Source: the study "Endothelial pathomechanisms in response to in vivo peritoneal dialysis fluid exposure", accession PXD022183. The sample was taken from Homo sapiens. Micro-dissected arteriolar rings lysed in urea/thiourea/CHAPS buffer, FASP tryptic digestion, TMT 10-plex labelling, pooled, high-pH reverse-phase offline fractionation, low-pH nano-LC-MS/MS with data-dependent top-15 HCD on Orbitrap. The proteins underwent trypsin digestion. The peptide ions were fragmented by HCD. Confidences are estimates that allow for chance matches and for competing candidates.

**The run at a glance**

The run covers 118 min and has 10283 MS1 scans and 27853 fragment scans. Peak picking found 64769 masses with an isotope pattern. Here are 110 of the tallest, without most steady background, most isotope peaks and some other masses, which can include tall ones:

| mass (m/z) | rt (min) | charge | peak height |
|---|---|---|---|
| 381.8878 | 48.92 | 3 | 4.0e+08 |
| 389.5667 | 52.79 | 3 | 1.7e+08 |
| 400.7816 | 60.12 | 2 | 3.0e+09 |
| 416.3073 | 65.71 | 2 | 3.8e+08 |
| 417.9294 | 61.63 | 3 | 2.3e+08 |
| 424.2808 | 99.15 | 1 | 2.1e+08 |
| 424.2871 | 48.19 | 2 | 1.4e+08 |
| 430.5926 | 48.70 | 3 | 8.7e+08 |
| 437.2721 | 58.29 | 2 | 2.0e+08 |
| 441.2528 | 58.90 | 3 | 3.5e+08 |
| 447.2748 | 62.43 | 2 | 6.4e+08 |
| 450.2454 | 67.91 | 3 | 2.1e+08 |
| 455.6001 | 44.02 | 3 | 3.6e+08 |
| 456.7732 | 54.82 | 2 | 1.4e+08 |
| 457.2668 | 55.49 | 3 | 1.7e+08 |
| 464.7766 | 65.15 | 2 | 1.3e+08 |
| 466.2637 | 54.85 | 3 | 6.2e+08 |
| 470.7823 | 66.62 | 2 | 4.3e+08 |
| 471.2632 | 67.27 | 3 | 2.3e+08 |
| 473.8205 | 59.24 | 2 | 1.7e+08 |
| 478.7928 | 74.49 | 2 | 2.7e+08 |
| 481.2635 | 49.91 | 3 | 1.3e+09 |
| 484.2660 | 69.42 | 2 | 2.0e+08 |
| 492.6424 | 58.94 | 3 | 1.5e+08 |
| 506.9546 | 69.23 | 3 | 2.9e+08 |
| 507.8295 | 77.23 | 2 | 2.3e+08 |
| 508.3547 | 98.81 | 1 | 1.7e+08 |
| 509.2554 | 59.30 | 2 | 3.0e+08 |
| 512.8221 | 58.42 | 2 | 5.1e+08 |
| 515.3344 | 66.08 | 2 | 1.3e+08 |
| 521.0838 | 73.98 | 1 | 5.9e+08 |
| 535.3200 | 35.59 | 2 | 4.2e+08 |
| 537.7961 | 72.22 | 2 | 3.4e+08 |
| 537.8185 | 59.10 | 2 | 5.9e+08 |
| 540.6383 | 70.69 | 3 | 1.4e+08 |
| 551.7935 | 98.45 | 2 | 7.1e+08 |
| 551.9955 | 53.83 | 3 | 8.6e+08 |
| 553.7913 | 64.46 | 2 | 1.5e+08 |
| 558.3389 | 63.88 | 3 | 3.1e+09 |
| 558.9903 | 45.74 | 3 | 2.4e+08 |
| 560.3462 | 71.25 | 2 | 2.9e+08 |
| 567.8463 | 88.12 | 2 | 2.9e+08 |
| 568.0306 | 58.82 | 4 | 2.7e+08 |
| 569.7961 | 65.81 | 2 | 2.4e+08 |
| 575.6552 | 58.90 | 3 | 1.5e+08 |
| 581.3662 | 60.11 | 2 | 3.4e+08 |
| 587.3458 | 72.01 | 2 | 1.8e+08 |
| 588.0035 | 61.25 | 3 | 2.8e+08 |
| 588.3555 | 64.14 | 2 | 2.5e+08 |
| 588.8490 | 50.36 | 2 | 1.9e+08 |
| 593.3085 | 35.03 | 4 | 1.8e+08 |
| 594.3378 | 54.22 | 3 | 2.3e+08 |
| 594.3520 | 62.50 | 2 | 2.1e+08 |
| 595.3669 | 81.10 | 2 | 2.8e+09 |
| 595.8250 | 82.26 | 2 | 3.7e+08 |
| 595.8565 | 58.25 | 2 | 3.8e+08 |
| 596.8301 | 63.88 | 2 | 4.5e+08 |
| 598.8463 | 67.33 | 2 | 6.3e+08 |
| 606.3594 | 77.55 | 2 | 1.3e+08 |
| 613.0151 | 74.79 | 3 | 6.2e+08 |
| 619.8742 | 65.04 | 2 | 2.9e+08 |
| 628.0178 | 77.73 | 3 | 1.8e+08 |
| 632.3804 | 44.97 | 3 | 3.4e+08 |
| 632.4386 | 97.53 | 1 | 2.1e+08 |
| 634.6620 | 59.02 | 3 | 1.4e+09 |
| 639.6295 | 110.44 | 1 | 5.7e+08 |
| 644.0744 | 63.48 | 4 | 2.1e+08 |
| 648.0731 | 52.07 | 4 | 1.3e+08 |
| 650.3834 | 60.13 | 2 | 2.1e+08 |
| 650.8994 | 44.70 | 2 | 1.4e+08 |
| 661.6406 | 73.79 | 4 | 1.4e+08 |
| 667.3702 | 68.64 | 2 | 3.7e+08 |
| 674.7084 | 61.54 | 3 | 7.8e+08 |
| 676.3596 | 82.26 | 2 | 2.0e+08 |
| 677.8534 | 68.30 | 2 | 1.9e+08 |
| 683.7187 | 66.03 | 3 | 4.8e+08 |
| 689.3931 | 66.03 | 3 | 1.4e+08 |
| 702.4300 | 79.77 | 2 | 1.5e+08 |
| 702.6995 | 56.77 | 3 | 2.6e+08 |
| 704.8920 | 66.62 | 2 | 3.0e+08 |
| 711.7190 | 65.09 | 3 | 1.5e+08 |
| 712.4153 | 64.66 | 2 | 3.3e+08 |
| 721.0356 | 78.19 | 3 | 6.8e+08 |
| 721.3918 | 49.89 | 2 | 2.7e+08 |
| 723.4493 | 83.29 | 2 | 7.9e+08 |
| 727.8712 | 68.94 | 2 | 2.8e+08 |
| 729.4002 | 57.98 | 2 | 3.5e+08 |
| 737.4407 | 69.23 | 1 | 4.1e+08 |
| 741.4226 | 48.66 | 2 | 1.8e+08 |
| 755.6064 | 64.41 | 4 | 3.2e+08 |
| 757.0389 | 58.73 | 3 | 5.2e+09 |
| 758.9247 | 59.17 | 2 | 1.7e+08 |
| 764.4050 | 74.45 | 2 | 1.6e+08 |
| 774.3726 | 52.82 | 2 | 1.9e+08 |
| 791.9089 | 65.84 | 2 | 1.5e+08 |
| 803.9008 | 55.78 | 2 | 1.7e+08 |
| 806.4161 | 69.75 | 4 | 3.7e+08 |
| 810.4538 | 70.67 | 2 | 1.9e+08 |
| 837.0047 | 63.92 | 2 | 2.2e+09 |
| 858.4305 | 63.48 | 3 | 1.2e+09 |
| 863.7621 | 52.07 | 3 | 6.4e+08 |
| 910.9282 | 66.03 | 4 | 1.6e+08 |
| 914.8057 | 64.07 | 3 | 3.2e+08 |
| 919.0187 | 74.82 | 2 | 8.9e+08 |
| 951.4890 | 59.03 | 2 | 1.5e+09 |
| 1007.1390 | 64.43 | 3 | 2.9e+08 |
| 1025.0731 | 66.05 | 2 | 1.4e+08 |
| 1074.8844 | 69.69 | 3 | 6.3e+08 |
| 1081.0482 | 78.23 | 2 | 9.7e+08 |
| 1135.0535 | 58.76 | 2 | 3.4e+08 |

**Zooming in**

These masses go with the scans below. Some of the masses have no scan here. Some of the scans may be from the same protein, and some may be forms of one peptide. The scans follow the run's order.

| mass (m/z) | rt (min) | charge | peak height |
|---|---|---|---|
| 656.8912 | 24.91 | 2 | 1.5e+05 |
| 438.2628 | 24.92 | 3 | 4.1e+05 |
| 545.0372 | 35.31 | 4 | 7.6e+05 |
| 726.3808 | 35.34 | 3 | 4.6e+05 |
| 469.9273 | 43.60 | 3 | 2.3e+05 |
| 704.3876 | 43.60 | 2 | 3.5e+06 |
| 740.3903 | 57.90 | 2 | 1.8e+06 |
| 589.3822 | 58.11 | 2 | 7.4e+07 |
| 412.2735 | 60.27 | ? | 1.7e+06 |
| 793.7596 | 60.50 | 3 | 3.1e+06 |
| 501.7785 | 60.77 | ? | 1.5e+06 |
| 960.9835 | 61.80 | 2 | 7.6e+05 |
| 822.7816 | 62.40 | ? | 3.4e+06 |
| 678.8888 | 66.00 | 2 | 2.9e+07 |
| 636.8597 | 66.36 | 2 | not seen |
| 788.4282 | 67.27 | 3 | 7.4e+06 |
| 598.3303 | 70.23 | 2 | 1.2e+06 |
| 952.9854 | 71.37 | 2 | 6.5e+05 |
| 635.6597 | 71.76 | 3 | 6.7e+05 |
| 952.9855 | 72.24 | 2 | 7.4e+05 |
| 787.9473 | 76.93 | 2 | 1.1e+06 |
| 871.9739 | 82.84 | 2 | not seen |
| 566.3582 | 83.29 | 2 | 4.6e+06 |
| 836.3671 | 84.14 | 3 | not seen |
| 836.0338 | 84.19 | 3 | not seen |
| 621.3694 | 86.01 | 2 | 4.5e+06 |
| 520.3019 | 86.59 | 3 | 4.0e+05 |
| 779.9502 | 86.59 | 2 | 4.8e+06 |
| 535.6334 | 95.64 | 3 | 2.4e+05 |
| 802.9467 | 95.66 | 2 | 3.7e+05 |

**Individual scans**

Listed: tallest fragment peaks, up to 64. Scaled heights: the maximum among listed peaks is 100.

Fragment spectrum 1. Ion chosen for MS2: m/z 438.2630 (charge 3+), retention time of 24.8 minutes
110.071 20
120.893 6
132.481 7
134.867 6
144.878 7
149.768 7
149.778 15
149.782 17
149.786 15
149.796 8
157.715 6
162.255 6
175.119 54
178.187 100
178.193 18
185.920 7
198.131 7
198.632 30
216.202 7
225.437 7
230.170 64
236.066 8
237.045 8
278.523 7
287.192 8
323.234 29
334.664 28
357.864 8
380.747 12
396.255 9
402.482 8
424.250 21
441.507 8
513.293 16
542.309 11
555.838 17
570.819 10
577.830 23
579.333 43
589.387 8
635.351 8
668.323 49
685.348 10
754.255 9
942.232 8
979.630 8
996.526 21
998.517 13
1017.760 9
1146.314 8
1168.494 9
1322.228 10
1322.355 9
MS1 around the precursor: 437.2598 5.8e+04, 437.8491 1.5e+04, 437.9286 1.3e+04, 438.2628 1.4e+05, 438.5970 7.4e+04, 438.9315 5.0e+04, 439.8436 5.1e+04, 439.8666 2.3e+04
Likeliest peptide: [TMT6plex]-GHEDK[TMT6plex]IR
Confidence: 0.98
Matched peaks:
175.119	y1+ +R
323.234	y3++ +K[TMT6plex]I
380.747	y4++ +D
287.192	b1+ +[TMT6plex]-G
424.250	b2+ +H
668.323	b4+ +ED
334.664	b4++
513.293	b5++ +K[TMT6plex]
396.255	a2+
110.071	immonium H
230.170	tag ion

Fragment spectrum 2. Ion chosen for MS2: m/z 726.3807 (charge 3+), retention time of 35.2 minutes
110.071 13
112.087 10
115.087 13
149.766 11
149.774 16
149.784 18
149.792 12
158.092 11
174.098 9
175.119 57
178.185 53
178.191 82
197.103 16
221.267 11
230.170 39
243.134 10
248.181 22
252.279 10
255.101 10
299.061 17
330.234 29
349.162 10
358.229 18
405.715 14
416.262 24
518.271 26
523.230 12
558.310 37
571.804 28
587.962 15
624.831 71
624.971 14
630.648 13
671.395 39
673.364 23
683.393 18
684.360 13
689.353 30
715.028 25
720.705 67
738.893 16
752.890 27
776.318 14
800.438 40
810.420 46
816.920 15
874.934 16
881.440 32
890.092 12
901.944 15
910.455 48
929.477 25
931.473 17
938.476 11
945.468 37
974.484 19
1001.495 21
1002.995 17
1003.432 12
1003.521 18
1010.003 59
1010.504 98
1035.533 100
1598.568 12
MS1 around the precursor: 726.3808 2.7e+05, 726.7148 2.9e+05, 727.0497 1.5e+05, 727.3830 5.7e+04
Likeliest peptide: [TMT6plex]-QAELEEGRPQHQEQLR
Confidence: 0.99
Matched peaks:
175.119	y1+ +R
416.262	y3+ +QL
673.364	y5+ +QE
810.420	y6+ +H
405.715	y6++
938.476	y7+ +Q
1035.533	y8+ +P
518.271	y8++
624.831	y10++ +GR
689.353	y11++ +E
874.934	y14++ +ELE
910.455	y15++ +A
358.229	b1+ +[TMT6plex]-Q
558.310	b3+ +AE
671.395	b4+ +L
800.438	b5+ +E
929.477	b6+ +E
571.804	b8++ +GR
684.360	b10++ +PQ
752.890	b11++ +H
816.920	b12++ +Q
881.440	b13++ +E
945.468	b14++ +Q
158.092	y1-NH3+
901.944	y15-NH3++
330.234	a1+
720.705	precursor-NH3+++
243.134	int. EL
110.071	immonium H
112.087	immonium R-NH3
230.170	tag ion

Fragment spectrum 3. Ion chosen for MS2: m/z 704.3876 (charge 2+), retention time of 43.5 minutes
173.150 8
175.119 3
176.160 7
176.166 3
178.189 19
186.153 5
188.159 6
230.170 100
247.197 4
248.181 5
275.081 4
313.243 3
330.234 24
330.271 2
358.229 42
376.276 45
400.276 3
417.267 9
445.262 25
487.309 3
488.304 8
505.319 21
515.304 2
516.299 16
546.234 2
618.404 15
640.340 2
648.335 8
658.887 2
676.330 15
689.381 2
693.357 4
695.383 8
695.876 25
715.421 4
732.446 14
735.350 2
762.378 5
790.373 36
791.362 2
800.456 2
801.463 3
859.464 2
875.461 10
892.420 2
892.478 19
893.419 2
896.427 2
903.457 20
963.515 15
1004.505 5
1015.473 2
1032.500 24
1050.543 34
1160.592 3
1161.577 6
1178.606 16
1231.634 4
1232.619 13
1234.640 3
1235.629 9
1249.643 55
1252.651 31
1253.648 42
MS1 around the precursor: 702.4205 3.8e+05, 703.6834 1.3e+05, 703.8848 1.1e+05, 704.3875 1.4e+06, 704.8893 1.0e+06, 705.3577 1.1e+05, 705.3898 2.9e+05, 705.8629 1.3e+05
Likeliest peptide: [TMT6plex]-QSAC[Carbamidomethyl]NLEK[TMT6plex]
Confidence: 0.99
Matched peaks:
376.276	y1+ +K[TMT6plex]
505.319	y2+ +E
618.404	y3+ +L
732.446	y4+ +N
892.478	y5+ +C[Carbamidomethyl]
963.515	y6+ +A
1050.543	y7+ +S
358.229	b1+ +[TMT6plex]-Q
445.262	b2+ +S
516.299	b3+ +A
676.330	b4+ +C[Carbamidomethyl]
790.373	b5+ +N
903.457	b6+ +L
1032.500	b7+ +E
487.309	y2-H2O+
715.421	y4-NH3+
1015.473	b7-NH3+
330.234	a1+
417.267	a2+
488.304	a3+
648.335	a4+
762.378	a5+
875.461	a6+
1004.505	a7+
695.383	precursor-H2O++
695.876	precursor-NH3++
275.081	int. C[Carbamidomethyl]N
230.170	tag ion

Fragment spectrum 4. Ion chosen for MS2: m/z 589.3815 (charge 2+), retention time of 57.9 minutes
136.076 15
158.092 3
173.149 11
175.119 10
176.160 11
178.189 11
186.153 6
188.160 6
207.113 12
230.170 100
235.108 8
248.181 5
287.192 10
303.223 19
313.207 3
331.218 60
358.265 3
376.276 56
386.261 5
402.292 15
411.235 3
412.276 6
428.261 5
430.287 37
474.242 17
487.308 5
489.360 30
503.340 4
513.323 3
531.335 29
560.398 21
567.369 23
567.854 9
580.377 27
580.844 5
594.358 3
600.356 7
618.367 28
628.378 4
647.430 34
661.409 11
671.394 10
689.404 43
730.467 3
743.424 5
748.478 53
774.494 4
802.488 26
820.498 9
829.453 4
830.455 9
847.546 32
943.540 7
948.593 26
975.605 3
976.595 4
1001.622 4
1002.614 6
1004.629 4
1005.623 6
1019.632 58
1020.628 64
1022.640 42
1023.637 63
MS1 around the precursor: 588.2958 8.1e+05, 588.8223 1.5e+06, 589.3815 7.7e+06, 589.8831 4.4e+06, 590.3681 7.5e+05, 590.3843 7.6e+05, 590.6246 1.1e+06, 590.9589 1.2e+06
Likeliest peptide: [TMT6plex]-TVTSALK[TMT6plex]
Confidence: 0.99
Matched peaks:
376.276	y1+ +K[TMT6plex]
489.360	y2+ +L
560.398	y3+ +A
647.430	y4+ +S
748.478	y5+ +T
847.546	y6+ +V
331.218	b1+ +[TMT6plex]-T
430.287	b2+ +V
531.335	b3+ +T
618.367	b4+ +S
689.404	b5+ +A
802.488	b6+ +L
358.265	y1-H2O+
730.467	y5-H2O+
412.276	b2-H2O+
513.323	b3-H2O+
600.356	b4-H2O+
671.394	b5-H2O+
303.223	a1+
402.292	a2+
503.340	a3+
661.409	a5+
774.494	a6+
580.377	precursor-H2O++
230.170	tag ion

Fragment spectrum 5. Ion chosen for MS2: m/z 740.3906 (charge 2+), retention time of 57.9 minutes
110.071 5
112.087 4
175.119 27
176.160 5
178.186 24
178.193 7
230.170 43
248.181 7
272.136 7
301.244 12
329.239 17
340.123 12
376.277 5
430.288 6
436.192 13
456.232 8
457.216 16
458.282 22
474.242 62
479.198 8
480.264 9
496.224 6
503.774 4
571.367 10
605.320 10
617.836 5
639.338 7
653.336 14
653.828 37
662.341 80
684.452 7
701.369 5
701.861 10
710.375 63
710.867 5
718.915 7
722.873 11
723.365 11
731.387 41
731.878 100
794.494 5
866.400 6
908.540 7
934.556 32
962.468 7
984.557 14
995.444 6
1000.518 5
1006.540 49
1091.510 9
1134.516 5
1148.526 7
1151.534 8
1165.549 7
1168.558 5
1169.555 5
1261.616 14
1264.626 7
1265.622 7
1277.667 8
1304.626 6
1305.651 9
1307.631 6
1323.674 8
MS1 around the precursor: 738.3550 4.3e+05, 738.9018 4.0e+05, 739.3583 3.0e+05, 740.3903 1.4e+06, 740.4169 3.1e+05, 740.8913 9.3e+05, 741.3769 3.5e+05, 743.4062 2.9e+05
Likeliest peptide: [TMT6plex]-VEIIANDQGNR with a sodium ion in place of a proton (+21.982 Da); the site is not settled
Confidence: 0.70
Not ruled out: [TMT6plex]-VEILANDQGNR with a sodium ion in place of a proton (+21.982 Da); the site is not settled [0.20]
Matched peaks (first sequence):
175.119	y1+ +R
474.242	y4+ +QGN
1151.534	y10+
329.239	b1+ +[TMT6plex]-V
458.282	b2+ +E
571.367	b3+ +I
684.452	b4+ +I
1006.540	b7+ +AND[Cation:Na]
1305.651	b10+ +QGN
272.136	y2-NH3+
456.232	y4-H2O+
457.216	y4-NH3+
1134.516	y10-NH3+
301.244	a1+
430.288	a2+
1277.667	a10+
731.387	precursor-H2O++
731.878	precursor-NH3++
112.087	immonium R-NH3
230.170	tag ion

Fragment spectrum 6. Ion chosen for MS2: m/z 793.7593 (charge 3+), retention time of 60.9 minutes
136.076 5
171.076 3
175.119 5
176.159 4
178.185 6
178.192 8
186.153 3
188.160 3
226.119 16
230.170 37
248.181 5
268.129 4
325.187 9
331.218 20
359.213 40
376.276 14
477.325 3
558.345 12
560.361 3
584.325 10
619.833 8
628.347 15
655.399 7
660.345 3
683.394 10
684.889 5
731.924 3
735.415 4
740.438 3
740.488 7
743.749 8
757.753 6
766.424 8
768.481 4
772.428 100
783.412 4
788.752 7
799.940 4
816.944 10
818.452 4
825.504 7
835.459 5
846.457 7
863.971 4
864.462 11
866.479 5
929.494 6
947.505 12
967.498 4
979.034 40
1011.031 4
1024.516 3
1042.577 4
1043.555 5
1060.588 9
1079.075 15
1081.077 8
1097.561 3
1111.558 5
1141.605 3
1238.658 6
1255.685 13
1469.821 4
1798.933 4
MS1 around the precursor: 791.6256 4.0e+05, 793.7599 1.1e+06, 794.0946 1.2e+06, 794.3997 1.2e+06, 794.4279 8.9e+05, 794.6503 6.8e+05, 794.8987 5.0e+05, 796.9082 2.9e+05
Likeliest peptide: [TMT6plex]-EPQVYTLPPSREEM[Oxidation]TK[TMT6plex]
Confidence: 0.99
Matched peaks:
376.276	y1+ +K[TMT6plex]
477.325	y2+ +T
660.345	y9++
1011.031	y15++
359.213	b1+ +[TMT6plex]-E
584.325	b3+ +PQ
683.394	b4+ +V
846.457	b5+ +Y
947.505	b6+ +T
1060.588	b7+ +L
560.361	y3-CH4SO+
818.452	y5-CH4SO+
1255.685	y9-CH4SO+
628.347	y9-CH4SO++
1469.821	y11-CH4SO+
979.034	y15-CH4SO++
929.494	b6-H2O+
1042.577	b7-H2O+
1043.555	b7-NH3+
331.218	a1+
655.399	a4+
772.428	precursor-CH4SO+++
325.187	int. PQV
136.076	immonium Y
230.170	tag ion

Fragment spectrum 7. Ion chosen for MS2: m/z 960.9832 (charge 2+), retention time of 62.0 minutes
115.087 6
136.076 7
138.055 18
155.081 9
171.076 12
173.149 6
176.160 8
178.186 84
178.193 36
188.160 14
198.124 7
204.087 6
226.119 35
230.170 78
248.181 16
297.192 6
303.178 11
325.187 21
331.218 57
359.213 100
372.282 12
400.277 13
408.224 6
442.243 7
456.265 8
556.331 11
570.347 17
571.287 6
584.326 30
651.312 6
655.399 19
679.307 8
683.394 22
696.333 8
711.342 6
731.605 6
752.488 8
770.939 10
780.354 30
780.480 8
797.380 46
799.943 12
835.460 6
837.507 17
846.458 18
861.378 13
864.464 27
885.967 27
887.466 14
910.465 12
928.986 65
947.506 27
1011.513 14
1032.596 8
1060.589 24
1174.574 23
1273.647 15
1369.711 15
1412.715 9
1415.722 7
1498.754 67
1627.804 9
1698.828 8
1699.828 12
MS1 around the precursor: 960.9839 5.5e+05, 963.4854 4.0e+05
Likeliest peptide: [TMT6plex]-EPQVYTLP[Oxidation]PSREEM
Confidence: 0.50
Not ruled out: [TMT6plex]-EPQVYTLPP[Oxidation]SREEM [0.50]
Matched peaks (first sequence):
861.378	y7+
359.213	b1+ +[TMT6plex]-E
456.265	b2+ +P
584.326	b3+ +Q
683.394	b4+ +V
846.458	b5+ +Y
947.506	b6+ +T
1060.589	b7+ +L
331.218	a1+
556.331	a3+
655.399	a4+
1032.596	a7+
325.187	int. PQV
136.076	immonium Y
230.170	tag ion

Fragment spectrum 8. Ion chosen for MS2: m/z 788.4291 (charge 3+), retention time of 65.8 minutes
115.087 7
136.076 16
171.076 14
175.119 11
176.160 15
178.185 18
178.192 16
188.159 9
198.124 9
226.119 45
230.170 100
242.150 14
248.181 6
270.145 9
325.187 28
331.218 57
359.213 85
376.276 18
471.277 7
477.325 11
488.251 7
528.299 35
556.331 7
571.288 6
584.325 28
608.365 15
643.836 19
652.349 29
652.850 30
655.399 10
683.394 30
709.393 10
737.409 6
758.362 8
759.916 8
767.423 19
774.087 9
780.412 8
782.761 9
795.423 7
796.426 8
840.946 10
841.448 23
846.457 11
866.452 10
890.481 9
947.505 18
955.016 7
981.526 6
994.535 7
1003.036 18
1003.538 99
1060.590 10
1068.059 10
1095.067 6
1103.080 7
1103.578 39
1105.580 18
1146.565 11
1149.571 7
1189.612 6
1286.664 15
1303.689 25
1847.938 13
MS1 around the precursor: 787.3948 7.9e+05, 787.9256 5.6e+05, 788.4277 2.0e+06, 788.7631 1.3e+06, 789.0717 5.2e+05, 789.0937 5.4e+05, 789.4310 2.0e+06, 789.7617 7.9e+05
Compared with scan 6, the neutral mass is about 15.99 Da lighter. Recurring here: scan 6's b1+, b3+, b4+, b5+, b6+, b7+, y1+ and y2+. Shifted by that mass, divided by the ion's charge: scan 6's y9++ to 652.349, y15++ to 1003.036.
Likeliest peptide: [TMT6plex]-EPQVYTLPPSREEMTK[TMT6plex]
Confidence: 0.99
Matched peaks:
376.276	y1+ +K[TMT6plex]
477.325	y2+ +T
608.365	y3+ +M
737.409	y4+ +E
866.452	y5+ +E
1303.689	y9+
652.349	y9++
840.946	y12++ +YTL
890.481	y13++ +V
1003.036	y15++ +PQ
359.213	b1+ +[TMT6plex]-E
584.325	b3+ +PQ
683.394	b4+ +V
846.457	b5+ +Y
947.505	b6+ +T
1060.590	b7+ +L
1189.612	y8-NH3+
1286.664	y9-NH3+
643.836	y9-NH3++
331.218	a1+
556.331	a3+
655.399	a4+
325.187	int. PQV
488.251	int. PQVY
136.076	immonium Y
230.170	tag ion
652.850	y9++ isotope

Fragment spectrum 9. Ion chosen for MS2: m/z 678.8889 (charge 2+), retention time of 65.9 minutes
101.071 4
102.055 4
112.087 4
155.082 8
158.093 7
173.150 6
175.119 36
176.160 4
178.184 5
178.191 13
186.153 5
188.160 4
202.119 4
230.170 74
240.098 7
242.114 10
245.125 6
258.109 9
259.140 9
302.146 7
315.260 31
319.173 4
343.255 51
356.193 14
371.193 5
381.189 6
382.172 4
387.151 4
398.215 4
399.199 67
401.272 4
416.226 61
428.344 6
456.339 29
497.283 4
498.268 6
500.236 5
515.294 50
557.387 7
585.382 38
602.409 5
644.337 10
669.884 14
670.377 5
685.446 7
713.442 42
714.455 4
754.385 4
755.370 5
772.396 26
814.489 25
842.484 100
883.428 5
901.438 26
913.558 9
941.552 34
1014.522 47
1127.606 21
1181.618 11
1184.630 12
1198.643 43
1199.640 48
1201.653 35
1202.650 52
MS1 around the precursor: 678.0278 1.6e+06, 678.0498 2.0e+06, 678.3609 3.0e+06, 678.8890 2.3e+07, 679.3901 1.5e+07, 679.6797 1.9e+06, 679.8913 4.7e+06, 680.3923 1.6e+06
Likeliest peptide: [TMT6plex]-LLEQEVPGSR
Confidence: 0.99
Matched peaks:
175.119	y1+ +R
319.173	y3+ +GS
416.226	y4+ +P
515.294	y5+ +V
644.337	y6+ +E
772.396	y7+ +Q
901.438	y8+ +E
1014.522	y9+ +L
343.255	b1+ +[TMT6plex]-L
456.339	b2+ +L
585.382	b3+ +E
713.442	b4+ +Q
842.484	b5+ +E
941.552	b6+ +V
158.093	y1-NH3+
245.125	y2-NH3+
302.146	y3-NH3+
398.215	y4-H2O+
399.199	y4-NH3+
497.283	y5-H2O+
498.268	y5-NH3+
754.385	y7-H2O+
755.370	y7-NH3+
883.428	y8-H2O+
315.260	a1+
428.344	a2+
557.387	a3+
685.446	a4+
814.489	a5+
913.558	a6+
669.884	precursor-H2O++
670.377	precursor-NH3++
155.082	int. PG
240.098	int. EQ-H2O
242.114	int. PGS
258.109	int. EQ
371.193	int. LEQ
387.151	int. EQE
500.236	int. LEQE
101.071	immonium Q
102.055	immonium E
112.087	immonium R-NH3
230.170	tag ion

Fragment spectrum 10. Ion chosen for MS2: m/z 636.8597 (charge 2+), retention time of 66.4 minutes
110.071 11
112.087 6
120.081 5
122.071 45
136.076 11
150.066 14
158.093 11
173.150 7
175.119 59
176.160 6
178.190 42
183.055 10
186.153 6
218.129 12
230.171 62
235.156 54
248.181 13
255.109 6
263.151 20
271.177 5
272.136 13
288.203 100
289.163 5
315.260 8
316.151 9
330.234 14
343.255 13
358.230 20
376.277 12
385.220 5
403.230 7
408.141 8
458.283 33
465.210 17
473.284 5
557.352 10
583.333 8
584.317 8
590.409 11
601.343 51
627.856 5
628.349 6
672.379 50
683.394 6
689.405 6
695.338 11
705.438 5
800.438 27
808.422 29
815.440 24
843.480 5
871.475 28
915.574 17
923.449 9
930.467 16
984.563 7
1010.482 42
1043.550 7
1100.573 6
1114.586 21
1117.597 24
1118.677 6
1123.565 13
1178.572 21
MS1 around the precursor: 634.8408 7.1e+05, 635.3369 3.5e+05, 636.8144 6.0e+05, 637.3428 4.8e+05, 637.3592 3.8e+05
Likeliest peptide: [TMT6plex]-LDVDQALNR
Confidence: 0.99
Matched peaks:
175.119	y1+ +R
289.163	y2+ +N
473.284	y4+ +AL
601.343	y5+ +Q
815.440	y7+ +VD
930.467	y8+ +D
343.255	b1+ +[TMT6plex]-L
458.283	b2+ +D
557.352	b3+ +V
672.379	b4+ +D
800.438	b5+ +Q
871.475	b6+ +A
984.563	b7+ +L
158.093	y1-NH3+
272.136	y2-NH3+
385.220	y3-NH3+
584.317	y5-NH3+
315.260	a1+
843.480	a6+
627.856	precursor-H2O++
628.349	precursor-NH3++
112.087	immonium R-NH3
230.171	tag ion
Further peaks fit a co-eluting peptide: [TMT6plex]-QPLDTLK[TMT6plex] [z=2] - y1+ 376.277, y3+ 590.409, b4+ 683.394, y4+ 705.438, y6+ 915.574

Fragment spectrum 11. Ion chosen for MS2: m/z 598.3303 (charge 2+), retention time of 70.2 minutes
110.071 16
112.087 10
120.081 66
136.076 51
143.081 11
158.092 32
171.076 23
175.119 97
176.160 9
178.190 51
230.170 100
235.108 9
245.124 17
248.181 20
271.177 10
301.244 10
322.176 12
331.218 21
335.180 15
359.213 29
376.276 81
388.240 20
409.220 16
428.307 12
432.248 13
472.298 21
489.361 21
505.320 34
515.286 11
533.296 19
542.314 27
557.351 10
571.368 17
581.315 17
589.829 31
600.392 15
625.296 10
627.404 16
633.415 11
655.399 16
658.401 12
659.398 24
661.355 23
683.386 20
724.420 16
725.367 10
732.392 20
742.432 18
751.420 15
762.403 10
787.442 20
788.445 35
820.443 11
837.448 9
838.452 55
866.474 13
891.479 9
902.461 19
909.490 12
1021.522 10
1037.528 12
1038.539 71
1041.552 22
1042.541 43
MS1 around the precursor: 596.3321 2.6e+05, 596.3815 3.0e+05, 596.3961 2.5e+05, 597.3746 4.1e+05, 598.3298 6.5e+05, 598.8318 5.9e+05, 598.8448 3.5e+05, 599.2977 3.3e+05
Likeliest peptide: [TMT6plex]-ELVSEFSR
Confidence: 0.98
Matched peaks:
175.119	y1+ +R
409.220	y3+ +FS
625.296	y5+ +SE
837.448	y7+ +LV
359.213	b1+ +[TMT6plex]-E
472.298	b2+ +L
571.368	b3+ +V
658.401	b4+ +S
787.442	b5+ +E
158.092	y1-NH3+
245.124	y2-NH3+
331.218	a1+
112.087	immonium R-NH3
120.081	immonium F
230.170	tag ion

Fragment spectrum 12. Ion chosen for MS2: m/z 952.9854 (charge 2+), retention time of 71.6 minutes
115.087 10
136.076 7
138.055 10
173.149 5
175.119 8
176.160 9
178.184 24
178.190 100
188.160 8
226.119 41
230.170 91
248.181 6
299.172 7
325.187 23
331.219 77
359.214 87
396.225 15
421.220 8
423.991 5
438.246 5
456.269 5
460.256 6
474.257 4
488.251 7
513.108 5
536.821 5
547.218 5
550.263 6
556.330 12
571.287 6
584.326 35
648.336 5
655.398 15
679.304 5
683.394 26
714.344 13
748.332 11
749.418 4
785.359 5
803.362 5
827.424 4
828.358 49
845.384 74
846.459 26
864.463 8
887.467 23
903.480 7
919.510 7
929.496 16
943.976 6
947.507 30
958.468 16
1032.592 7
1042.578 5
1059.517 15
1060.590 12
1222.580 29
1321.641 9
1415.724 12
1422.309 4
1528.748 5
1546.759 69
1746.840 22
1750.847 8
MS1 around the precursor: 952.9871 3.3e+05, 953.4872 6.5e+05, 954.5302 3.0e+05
Against scan 8, the neutral mass is about 458.31 Da lighter. Recurring here: scan 8's b1+, b3+, b4+, b5+, b6+ and b7+. Moved by the same mass: that scan's y9+ to 845.384 (y7+ here).
Likeliest peptide: [TMT6plex]-EPQVYTLPPSREEM
Confidence: 0.99
Matched peaks:
748.332	y6+
845.384	y7+ +P
958.468	y8+ +L
1059.517	y9+ +T
1222.580	y10+ +Y
1321.641	y11+ +V
1546.759	y13+ +PQ
359.214	b1+ +[TMT6plex]-E
456.269	b2+ +P
584.326	b3+ +Q
683.394	b4+ +V
846.459	b5+ +Y
947.507	b6+ +T
1060.590	b7+ +L
749.418	b11++
547.218	y4-NH3+
828.358	y7-NH3+
1528.748	y13-H2O+
929.496	b6-H2O+
1042.578	b7-H2O+
331.219	a1+
556.330	a3+
655.398	a4+
919.510	a6+
1032.592	a7+
943.976	precursor-H2O++
226.119	int. PQ
325.187	int. PQV
438.246	int. PPSR
488.251	int. PQVY
136.076	immonium Y
230.170	tag ion

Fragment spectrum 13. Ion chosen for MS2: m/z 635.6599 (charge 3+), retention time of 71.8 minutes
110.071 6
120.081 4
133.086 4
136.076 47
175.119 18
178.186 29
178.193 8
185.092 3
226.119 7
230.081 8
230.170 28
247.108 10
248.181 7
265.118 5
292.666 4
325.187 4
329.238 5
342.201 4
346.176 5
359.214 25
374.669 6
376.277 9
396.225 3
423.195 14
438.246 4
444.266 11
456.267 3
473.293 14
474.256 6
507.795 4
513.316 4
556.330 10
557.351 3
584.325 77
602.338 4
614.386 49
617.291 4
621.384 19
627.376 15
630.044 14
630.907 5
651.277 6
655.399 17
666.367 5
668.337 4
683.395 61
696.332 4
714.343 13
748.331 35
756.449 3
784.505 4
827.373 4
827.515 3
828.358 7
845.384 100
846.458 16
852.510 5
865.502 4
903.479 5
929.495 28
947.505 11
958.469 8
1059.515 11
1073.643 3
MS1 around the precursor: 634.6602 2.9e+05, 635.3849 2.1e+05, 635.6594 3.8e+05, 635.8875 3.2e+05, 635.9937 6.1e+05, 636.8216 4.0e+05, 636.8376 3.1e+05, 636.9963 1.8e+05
Same neutral mass as scan 12, at another charge and at about the same time. Recurring here: that scan's b3+, b4+, b5+, b6+, y6+, y7+, y8+ and y9+.
Likeliest peptide: [TMT6plex]-EPQVYTLPPSREEM
Confidence: 0.99
Matched peaks:
651.277	y5+
748.331	y6+ +P
374.669	y6++
845.384	y7+ +P
423.195	y7++
958.469	y8+ +L
1059.515	y9+ +T
359.214	b1+ +[TMT6plex]-E
456.267	b2+ +P
584.325	b3+ +Q
683.395	b4+ +V
846.458	b5+ +Y
947.505	b6+ +T
827.373	y7-H2O+
828.358	y7-NH3+
666.367	b4-NH3+
929.495	b6-H2O+
556.330	a3+
655.399	a4+
185.092	int. PS
226.119	int. PQ
247.108	int. YT-H2O
265.118	int. YT
325.187	int. PQV
438.246	int. PPSR
696.332	int. PPSREE
136.076	immonium Y
230.170	tag ion

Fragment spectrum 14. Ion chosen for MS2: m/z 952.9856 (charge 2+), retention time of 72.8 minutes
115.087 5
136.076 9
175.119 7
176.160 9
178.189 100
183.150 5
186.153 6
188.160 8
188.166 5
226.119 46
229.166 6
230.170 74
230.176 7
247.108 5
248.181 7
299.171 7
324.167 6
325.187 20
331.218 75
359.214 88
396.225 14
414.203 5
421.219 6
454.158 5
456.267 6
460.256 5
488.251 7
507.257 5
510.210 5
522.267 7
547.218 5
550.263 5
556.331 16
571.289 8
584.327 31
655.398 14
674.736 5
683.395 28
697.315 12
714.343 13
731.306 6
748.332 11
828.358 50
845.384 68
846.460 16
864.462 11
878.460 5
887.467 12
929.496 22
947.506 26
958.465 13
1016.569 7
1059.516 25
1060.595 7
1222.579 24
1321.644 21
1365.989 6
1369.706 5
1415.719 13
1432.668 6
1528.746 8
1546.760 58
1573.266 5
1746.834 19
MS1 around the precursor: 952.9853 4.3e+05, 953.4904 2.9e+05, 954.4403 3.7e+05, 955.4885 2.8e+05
The same precursor as scan 12. Shared peaks include scan 12's b7+, y6+, y7+, y8+, y9+, y10+, y11+ and y13+.
Likeliest peptide: [TMT6plex]-EPQVYTLPPSREEM
Confidence: 0.99
Matched peaks:
748.332	y6+
845.384	y7+ +P
958.465	y8+ +L
1059.516	y9+ +T
1222.579	y10+ +Y
1321.644	y11+ +V
1546.760	y13+ +PQ
359.214	b1+ +[TMT6plex]-E
456.267	b2+ +P
584.327	b3+ +Q
683.395	b4+ +V
846.460	b5+ +Y
947.506	b6+ +T
1060.595	b7+ +L
878.460	b13++
547.218	y4-NH3+
731.306	y6-NH3+
828.358	y7-NH3+
1432.668	y12-NH3+
1528.746	y13-H2O+
929.496	b6-H2O+
331.218	a1+
556.331	a3+
655.398	a4+
226.119	int. PQ
325.187	int. PQV
488.251	int. PQVY
136.076	immonium Y
230.170	tag ion

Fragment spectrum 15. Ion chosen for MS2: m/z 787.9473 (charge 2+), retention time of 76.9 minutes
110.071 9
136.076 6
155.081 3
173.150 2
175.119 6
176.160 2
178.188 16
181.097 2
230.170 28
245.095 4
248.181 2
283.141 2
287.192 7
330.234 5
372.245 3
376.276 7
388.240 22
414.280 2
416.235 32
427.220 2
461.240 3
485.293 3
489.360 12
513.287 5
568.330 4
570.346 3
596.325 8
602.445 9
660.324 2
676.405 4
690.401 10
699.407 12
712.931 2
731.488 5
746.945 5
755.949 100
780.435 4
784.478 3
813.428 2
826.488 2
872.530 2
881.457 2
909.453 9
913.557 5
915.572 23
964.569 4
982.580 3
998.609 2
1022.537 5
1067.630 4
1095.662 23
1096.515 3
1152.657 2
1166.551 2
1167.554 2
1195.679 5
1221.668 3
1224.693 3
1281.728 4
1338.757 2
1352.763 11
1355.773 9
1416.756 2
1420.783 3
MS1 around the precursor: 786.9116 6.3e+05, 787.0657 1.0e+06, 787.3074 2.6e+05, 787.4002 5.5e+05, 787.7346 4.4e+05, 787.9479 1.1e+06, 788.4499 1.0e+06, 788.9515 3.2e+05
Likeliest peptide: [TMT6plex]-GEPM[Oxidation]PSELK[TMT6plex]L
Confidence: 0.99
Matched peaks:
489.360	y2+ +K[TMT6plex]L
602.445	y3+ +L
731.488	y4+ +E
915.572	y6+ +PS
287.192	b1+ +[TMT6plex]-G
416.235	b2+ +E
513.287	b3+ +P
660.324	b4+ +M[Oxidation]
998.609	y7-CH4SO+
1095.662	y8-CH4SO+
596.325	b4-CH4SO+
909.453	b7-CH4SO+
1022.537	b8-CH4SO+
388.240	a2+
485.293	a3+
755.949	precursor-CH4SO++
427.220	int. PSEL
784.478	int. PSELK[TMT6plex]
230.170	tag ion

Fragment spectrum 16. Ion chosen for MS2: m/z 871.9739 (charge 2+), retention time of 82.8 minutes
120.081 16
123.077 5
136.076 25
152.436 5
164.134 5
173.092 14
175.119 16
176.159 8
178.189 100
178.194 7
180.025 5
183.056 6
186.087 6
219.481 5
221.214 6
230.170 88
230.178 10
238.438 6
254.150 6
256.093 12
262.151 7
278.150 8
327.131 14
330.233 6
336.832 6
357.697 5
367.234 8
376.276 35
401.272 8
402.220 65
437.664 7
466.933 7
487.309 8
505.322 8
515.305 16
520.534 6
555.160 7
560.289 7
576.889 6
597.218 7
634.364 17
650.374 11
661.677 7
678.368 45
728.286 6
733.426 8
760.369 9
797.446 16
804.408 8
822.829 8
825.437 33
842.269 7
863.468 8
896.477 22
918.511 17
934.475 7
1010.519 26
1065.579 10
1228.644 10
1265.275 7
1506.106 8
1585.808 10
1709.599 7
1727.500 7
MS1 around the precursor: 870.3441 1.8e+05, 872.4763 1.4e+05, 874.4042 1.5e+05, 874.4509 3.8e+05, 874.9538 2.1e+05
Likeliest peptide: [TMT6plex]-GDLYFANVEEK[TMT6plex]
Confidence: 0.99
Matched peaks:
376.276	y1+ +K[TMT6plex]
505.322	y2+ +E
634.364	y3+ +E
733.426	y4+ +V
918.511	y6+ +AN
1065.579	y7+ +F
1228.644	y8+ +Y
402.220	b2+ +[TMT6plex]-GD
515.305	b3+ +L
678.368	b4+ +Y
825.437	b5+ +F
896.477	b6+ +A
1010.519	b7+ +N
487.309	a3+
650.374	a4+
797.446	a5+
863.468	precursor-NH3++
186.087	int. AN
120.081	immonium F
136.076	immonium Y
230.170	tag ion

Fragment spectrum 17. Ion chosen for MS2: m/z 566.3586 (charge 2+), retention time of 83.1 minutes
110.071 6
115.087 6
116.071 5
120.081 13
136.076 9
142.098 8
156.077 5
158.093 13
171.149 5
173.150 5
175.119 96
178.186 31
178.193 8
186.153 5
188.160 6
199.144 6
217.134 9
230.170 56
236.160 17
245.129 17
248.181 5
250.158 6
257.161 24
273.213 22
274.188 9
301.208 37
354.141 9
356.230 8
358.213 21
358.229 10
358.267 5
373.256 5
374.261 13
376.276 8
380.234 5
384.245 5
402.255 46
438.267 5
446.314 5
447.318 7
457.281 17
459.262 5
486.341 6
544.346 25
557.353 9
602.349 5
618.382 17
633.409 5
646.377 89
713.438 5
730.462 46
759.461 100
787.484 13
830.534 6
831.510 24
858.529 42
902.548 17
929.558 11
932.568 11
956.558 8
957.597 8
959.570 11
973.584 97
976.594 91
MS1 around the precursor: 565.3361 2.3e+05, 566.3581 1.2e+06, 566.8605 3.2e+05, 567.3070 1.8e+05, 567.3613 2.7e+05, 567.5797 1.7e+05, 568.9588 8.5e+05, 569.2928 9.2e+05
Likeliest peptide: [TMT6plex]-ATPFLVVR
Confidence: 0.99
Matched peaks:
175.119	y1+ +R
274.188	y2+ +V
373.256	y3+ +V
486.341	y4+ +L
633.409	y5+ +F
730.462	y6+ +P
831.510	y7+ +T
301.208	b1+ +[TMT6plex]-A
402.255	b2+ +T
646.377	b4+ +PF
759.461	b5+ +L
858.529	b6+ +V
957.597	b7+ +V
158.093	y1-NH3+
257.161	y2-NH3+
356.230	y3-NH3+
713.438	y6-NH3+
384.245	b2-H2O+
273.213	a1+
374.261	a2+
618.382	a4+
830.534	a6+
557.353	precursor-H2O++
171.149	int. VV-CO
199.144	int. VV
217.134	int. PF-CO
245.129	int. PF
358.213	int. PFL
457.281	int. PFLV
459.262	int. TPFL
120.081	immonium F
230.170	tag ion

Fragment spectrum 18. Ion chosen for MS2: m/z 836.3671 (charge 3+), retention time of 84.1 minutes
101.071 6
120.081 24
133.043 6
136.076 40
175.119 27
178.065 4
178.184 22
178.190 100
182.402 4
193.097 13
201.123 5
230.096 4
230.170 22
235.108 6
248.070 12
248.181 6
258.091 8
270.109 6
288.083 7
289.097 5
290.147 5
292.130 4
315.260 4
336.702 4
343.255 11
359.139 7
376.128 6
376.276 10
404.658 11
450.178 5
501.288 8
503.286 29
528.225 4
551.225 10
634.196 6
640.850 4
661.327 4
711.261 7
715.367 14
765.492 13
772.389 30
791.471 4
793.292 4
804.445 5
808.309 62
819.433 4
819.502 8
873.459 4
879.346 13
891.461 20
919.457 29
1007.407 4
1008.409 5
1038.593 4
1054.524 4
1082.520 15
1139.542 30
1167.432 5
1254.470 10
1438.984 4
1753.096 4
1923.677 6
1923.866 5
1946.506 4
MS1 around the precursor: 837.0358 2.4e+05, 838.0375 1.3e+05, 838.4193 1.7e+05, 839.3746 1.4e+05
Likeliest peptide: [TMT6plex]-LC[Carbamidomethyl]PDGFYGLSC[Carbamidomethyl]QAPC[Carbamidomethyl]TC[Carbamidomethyl]DR at M+1
Confidence: 0.99
Matched peaks:
175.119	y1+ +R
290.147	y2+ +D
450.178	y3+ +C[Carbamidomethyl]
551.225	y4+ +T
711.261	y5+ +C[Carbamidomethyl]
808.309	y6+ +P
404.658	y6++
879.346	y7+ +A
1007.407	y8+ +Q
1167.432	y9+ +C[Carbamidomethyl]
1254.470	y10+ +S
343.255	b1+ +[TMT6plex]-L
503.286	b2+ +C[Carbamidomethyl]
715.367	b4+ +PD
772.389	b5+ +G
919.457	b6+ +F
1082.520	b7+ +Y
1139.542	b8+ +G
315.260	a1+
891.461	a6+
1054.524	a7+
201.123	int. LS
230.096	int. C[Carbamidomethyl]P-CO
248.070	int. SC[Carbamidomethyl]
258.091	int. C[Carbamidomethyl]P
270.109	int. PDG
289.097	int. C[Carbamidomethyl]Q
359.139	int. PC[Carbamidomethyl]T
376.128	int. SC[Carbamidomethyl]Q
634.196	int. PC[Carbamidomethyl]TC[Carbamidomethyl]D
101.071	immonium Q
120.081	immonium F
133.043	immonium C(cam)
136.076	immonium Y
230.170	tag ion
1008.409	y8+ isotope

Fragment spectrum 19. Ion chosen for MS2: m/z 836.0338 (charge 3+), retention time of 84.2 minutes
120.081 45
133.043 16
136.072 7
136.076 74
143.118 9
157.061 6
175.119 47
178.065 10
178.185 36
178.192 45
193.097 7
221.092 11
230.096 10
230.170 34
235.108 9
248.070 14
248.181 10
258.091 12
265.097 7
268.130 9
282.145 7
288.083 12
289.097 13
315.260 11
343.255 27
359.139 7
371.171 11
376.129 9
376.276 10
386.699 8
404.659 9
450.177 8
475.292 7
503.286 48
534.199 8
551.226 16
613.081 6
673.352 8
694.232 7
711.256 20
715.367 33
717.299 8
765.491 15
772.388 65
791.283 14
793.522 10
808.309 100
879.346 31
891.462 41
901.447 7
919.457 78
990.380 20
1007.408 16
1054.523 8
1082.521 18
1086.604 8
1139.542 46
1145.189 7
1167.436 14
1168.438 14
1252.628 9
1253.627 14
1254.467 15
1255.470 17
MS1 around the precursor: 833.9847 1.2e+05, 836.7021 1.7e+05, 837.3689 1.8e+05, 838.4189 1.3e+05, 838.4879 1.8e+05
Likeliest peptide: [TMT6plex]-LC[Carbamidomethyl]PDGFYGLSC[Carbamidomethyl]QAPC[Carbamidomethyl]TC[Carbamidomethyl]DR
Confidence: 0.99
Matched peaks:
175.119	y1+ +R
450.177	y3+ +C[Carbamidomethyl]D
551.226	y4+ +T
711.256	y5+ +C[Carbamidomethyl]
808.309	y6+ +P
404.659	y6++
879.346	y7+ +A
1007.408	y8+ +Q
1167.436	y9+ +C[Carbamidomethyl]
1254.467	y10+ +S
343.255	b1+ +[TMT6plex]-L
503.286	b2+ +C[Carbamidomethyl]
715.367	b4+ +PD
772.388	b5+ +G
919.457	b6+ +F
1082.521	b7+ +Y
1139.542	b8+ +G
1252.628	b9+ +L
534.199	y4-NH3+
694.232	y5-NH3+
791.283	y6-NH3+
990.380	y8-NH3+
901.447	b6-H2O+
315.260	a1+
475.292	a2+
891.462	a6+
1054.523	a7+
193.097	int. YG-CO
221.092	int. YG
230.096	int. C[Carbamidomethyl]P-CO
248.070	int. SC[Carbamidomethyl]
258.091	int. C[Carbamidomethyl]P
289.097	int. C[Carbamidomethyl]Q
359.139	int. PC[Carbamidomethyl]T
376.129	int. SC[Carbamidomethyl]Q
120.081	immonium F
133.043	immonium C(cam)
136.076	immonium Y
230.170	tag ion
1168.438	y9+ isotope
1253.627	b9+ isotope
1255.470	y10+ isotope

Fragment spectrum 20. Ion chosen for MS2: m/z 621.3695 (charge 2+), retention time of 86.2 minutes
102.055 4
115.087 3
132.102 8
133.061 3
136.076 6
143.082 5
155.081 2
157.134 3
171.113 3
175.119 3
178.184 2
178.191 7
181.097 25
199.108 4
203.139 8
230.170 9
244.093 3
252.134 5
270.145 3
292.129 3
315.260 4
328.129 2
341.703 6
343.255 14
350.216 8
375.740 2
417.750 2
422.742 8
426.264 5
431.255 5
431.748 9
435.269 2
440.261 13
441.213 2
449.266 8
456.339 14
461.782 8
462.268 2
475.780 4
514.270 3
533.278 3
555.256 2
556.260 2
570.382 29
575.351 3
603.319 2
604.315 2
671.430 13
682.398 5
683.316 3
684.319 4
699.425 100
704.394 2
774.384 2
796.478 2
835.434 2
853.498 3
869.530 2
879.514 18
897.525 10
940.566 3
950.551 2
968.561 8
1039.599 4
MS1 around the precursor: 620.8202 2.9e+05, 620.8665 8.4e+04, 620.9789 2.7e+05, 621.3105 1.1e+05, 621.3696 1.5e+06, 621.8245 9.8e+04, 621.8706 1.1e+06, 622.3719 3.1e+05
Likeliest peptide: [TMT6plex]-IINEPTAAAI
Confidence: 0.99
Matched peaks:
132.102	y1+ +I
203.139	y2+ +A
343.255	b1+ +[TMT6plex]-I
456.339	b2+ +I
570.382	b3+ +N
699.425	b4+ +E
796.478	b5+ +P
897.525	b6+ +T
968.561	b7+ +A
1039.599	b8+ +A
682.398	b4-NH3+
879.514	b6-H2O+
950.551	b7-H2O+
315.260	a1+
671.430	a4+
869.530	a6+
940.566	a7+
115.087	int. AA-CO
143.082	int. AA
171.113	int. PT-CO
181.097	int. PT-H2O
199.108	int. PT
244.093	int. NE
252.134	int. PTA-H2O
270.145	int. PTA
102.055	immonium E
230.170	tag ion

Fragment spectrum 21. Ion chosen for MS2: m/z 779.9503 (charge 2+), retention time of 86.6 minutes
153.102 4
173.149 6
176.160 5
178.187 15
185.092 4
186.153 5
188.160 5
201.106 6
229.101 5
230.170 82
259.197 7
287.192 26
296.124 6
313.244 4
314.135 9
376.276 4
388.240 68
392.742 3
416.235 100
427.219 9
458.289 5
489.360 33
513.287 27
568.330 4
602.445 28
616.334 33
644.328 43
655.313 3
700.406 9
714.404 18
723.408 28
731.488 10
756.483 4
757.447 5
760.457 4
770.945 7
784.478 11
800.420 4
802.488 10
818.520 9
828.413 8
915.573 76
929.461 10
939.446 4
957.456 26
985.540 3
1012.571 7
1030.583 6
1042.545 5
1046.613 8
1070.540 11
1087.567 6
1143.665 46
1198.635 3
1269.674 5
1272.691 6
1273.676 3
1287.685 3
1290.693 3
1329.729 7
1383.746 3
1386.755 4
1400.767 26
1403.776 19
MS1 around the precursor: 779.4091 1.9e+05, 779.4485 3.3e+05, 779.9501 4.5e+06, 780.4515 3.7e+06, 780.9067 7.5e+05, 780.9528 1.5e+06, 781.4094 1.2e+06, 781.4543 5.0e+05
Relative to scan 15, the neutral mass is about 15.99 Da lighter. Recurring here: that scan's b1+, b2+, b3+, y2+, y3+, y4+ and y6+. Moved by the same mass: that scan's b4+ to 644.328.
Likeliest peptide: [TMT6plex]-GEPMPSELK[TMT6plex]L
Confidence: 0.99
Matched peaks:
489.360	y2+ +K[TMT6plex]L
602.445	y3+ +L
731.488	y4+ +E
818.520	y5+ +S
915.573	y6+ +P
458.289	y6++
1046.613	y7+ +M
1143.665	y8+ +P
287.192	b1+ +[TMT6plex]-G
416.235	b2+ +E
513.287	b3+ +P
644.328	b4+ +M
828.413	b6+ +PS
957.456	b7+ +E
1070.540	b8+ +L
714.404	b9++ +K[TMT6plex]
939.446	b7-H2O+
259.197	a1+
388.240	a2+
616.334	a4+
800.420	a6+
929.461	a7+
1042.545	a8+
770.945	precursor-H2O++
185.092	int. PS
201.106	int. PM-CO
229.101	int. PM
296.124	int. PSE-H2O
314.135	int. PSE
427.219	int. PSEL
655.313	int. PMPSEL
784.478	int. PSELK[TMT6plex]
230.170	tag ion

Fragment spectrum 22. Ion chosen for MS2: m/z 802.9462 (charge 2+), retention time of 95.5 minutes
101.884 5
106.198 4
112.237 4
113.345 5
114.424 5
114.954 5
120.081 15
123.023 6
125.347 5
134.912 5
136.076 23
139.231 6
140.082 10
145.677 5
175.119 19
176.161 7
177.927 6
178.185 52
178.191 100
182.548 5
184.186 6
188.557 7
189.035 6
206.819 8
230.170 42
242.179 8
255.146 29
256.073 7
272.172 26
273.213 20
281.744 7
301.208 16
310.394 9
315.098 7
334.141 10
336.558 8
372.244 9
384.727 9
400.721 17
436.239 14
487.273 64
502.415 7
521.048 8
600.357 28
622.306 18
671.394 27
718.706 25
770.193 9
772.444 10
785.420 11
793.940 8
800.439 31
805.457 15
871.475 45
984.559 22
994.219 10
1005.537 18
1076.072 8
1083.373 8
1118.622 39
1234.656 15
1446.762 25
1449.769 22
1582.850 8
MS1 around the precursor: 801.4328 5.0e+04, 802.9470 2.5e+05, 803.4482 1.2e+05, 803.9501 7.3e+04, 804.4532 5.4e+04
Likeliest peptide: [TMT6plex]-AADIAEALYSVPR
Confidence: 0.99
Matched peaks:
175.119	y1+ +R
272.172	y2+ +P
805.457	y7+
1005.537	y9+ +AE
1118.622	y10+ +I
301.208	b1+ +[TMT6plex]-A
372.244	b2+ +A
487.273	b3+ +D
600.357	b4+ +I
671.394	b5+ +A
800.439	b6+ +E
871.475	b7+ +A
984.559	b8+ +L
1234.656	b10+ +YS
255.146	y2-NH3+
273.213	a1+
772.444	a6+
793.940	precursor-H2O++
136.076	immonium Y
230.170	tag ion

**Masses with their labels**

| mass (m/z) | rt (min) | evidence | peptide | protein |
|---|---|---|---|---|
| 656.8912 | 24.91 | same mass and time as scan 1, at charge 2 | [TMT6plex]-GHEDK[TMT6plex]IR | EHD2 |
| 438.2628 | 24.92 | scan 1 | [TMT6plex]-GHEDK[TMT6plex]IR | EHD2 |
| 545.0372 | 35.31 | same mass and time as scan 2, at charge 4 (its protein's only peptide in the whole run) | [TMT6plex]-QAELEEGRPQHQEQLR | GOLIM4 (rests on one peptide) |
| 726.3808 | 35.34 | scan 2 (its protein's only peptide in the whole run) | [TMT6plex]-QAELEEGRPQHQEQLR | GOLIM4 (rests on one peptide) |
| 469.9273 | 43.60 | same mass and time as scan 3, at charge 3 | [TMT6plex]-QSAC[Carbamidomethyl]NLEK[TMT6plex] | MYH9 |
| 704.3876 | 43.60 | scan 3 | [TMT6plex]-QSAC[Carbamidomethyl]NLEK[TMT6plex] | MYH9 |
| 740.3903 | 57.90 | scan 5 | [TMT6plex]-VEIIANDQGNR with a sodium ion in place of a proton (+21.982 Da); the site is not settled (I or L uncertain) | HSPA1A (or a close relative) |
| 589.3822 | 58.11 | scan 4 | [TMT6plex]-TVTSALK[TMT6plex] | EHD2 |
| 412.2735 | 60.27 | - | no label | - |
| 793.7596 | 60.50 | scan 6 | [TMT6plex]-EPQVYTLPPSREEM[Oxidation]TK[TMT6plex] | IGHG3 (or a close relative) |
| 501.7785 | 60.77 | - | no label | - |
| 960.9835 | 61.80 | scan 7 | [TMT6plex]-EPQVYTLP[Oxidation]PSREEM (site uncertain) | IGHG3 (or a close relative) |
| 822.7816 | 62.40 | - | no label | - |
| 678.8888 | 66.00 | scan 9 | [TMT6plex]-LLEQEVPGSR | EHD2 |
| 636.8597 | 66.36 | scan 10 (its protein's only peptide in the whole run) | [TMT6plex]-LDVDQALNR | SHBG (rests on one peptide) |
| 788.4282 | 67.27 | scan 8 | [TMT6plex]-EPQVYTLPPSREEMTK[TMT6plex] | IGHG3 (or a close relative) |
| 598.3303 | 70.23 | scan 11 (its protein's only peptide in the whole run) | [TMT6plex]-ELVSEFSR | ERBB2 (rests on one peptide) |
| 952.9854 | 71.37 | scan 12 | [TMT6plex]-EPQVYTLPPSREEM | IGHG3 (or a close relative) |
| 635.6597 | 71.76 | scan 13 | [TMT6plex]-EPQVYTLPPSREEM | IGHG3 (or a close relative) |
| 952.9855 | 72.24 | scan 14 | [TMT6plex]-EPQVYTLPPSREEM | IGHG3 (or a close relative) |
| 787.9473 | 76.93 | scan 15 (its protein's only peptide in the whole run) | [TMT6plex]-GEPM[Oxidation]PSELK[TMT6plex]L | GRHPR (rests on one peptide) |
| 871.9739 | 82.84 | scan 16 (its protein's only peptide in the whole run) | [TMT6plex]-GDLYFANVEEK[TMT6plex] | CHL1 (rests on one peptide) |
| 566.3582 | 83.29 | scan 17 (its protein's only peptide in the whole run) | [TMT6plex]-ATPFLVVR | COX7C (rests on one peptide) |
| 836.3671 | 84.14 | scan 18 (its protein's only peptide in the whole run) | [TMT6plex]-LC[Carbamidomethyl]PDGFYGLSC[Carbamidomethyl]QAPC[Carbamidomethyl]TC[Carbamidomethyl]DR at M+1 | PEAR1 (rests on one peptide) |
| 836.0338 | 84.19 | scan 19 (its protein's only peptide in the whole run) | [TMT6plex]-LC[Carbamidomethyl]PDGFYGLSC[Carbamidomethyl]QAPC[Carbamidomethyl]TC[Carbamidomethyl]DR | PEAR1 (rests on one peptide) |
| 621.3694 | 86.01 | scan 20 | [TMT6plex]-IINEPTAAAI | HSPA1A (or a close relative) |
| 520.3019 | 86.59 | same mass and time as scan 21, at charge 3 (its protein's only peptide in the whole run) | [TMT6plex]-GEPMPSELK[TMT6plex]L | GRHPR (rests on one peptide) |
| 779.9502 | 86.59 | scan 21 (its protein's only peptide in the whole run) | [TMT6plex]-GEPMPSELK[TMT6plex]L | GRHPR (rests on one peptide) |
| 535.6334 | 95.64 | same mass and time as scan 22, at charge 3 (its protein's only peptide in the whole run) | [TMT6plex]-AADIAEALYSVPR | EBF3 (or a close relative) (rests on one peptide) |
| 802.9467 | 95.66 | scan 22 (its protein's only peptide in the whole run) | [TMT6plex]-AADIAEALYSVPR | EBF3 (or a close relative) (rests on one peptide) |

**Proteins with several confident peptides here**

- Scans 1, 4 and 9: 3 peptides of EH domain-containing protein 2 (EHD2, Q9NZN4). These scans cover residues 20-26, 78-87 and 209-215 of its 543 residues.
- Scans 5 and 20: 2 peptides of Heat shock 70 kDa protein 1A (HSPA1A, P0DMV8). These scans cover residues 26-36 and 172-181 of its 641 residues. Each could also come from a close relative.
- Scans 6, 7, 8, 12, 13 and 14: 2 peptides of Immunoglobulin heavy constant gamma 3 (IGHG3, P01860). These scans cover residues 275-290 of its 446 residues. Each could also come from a close relative.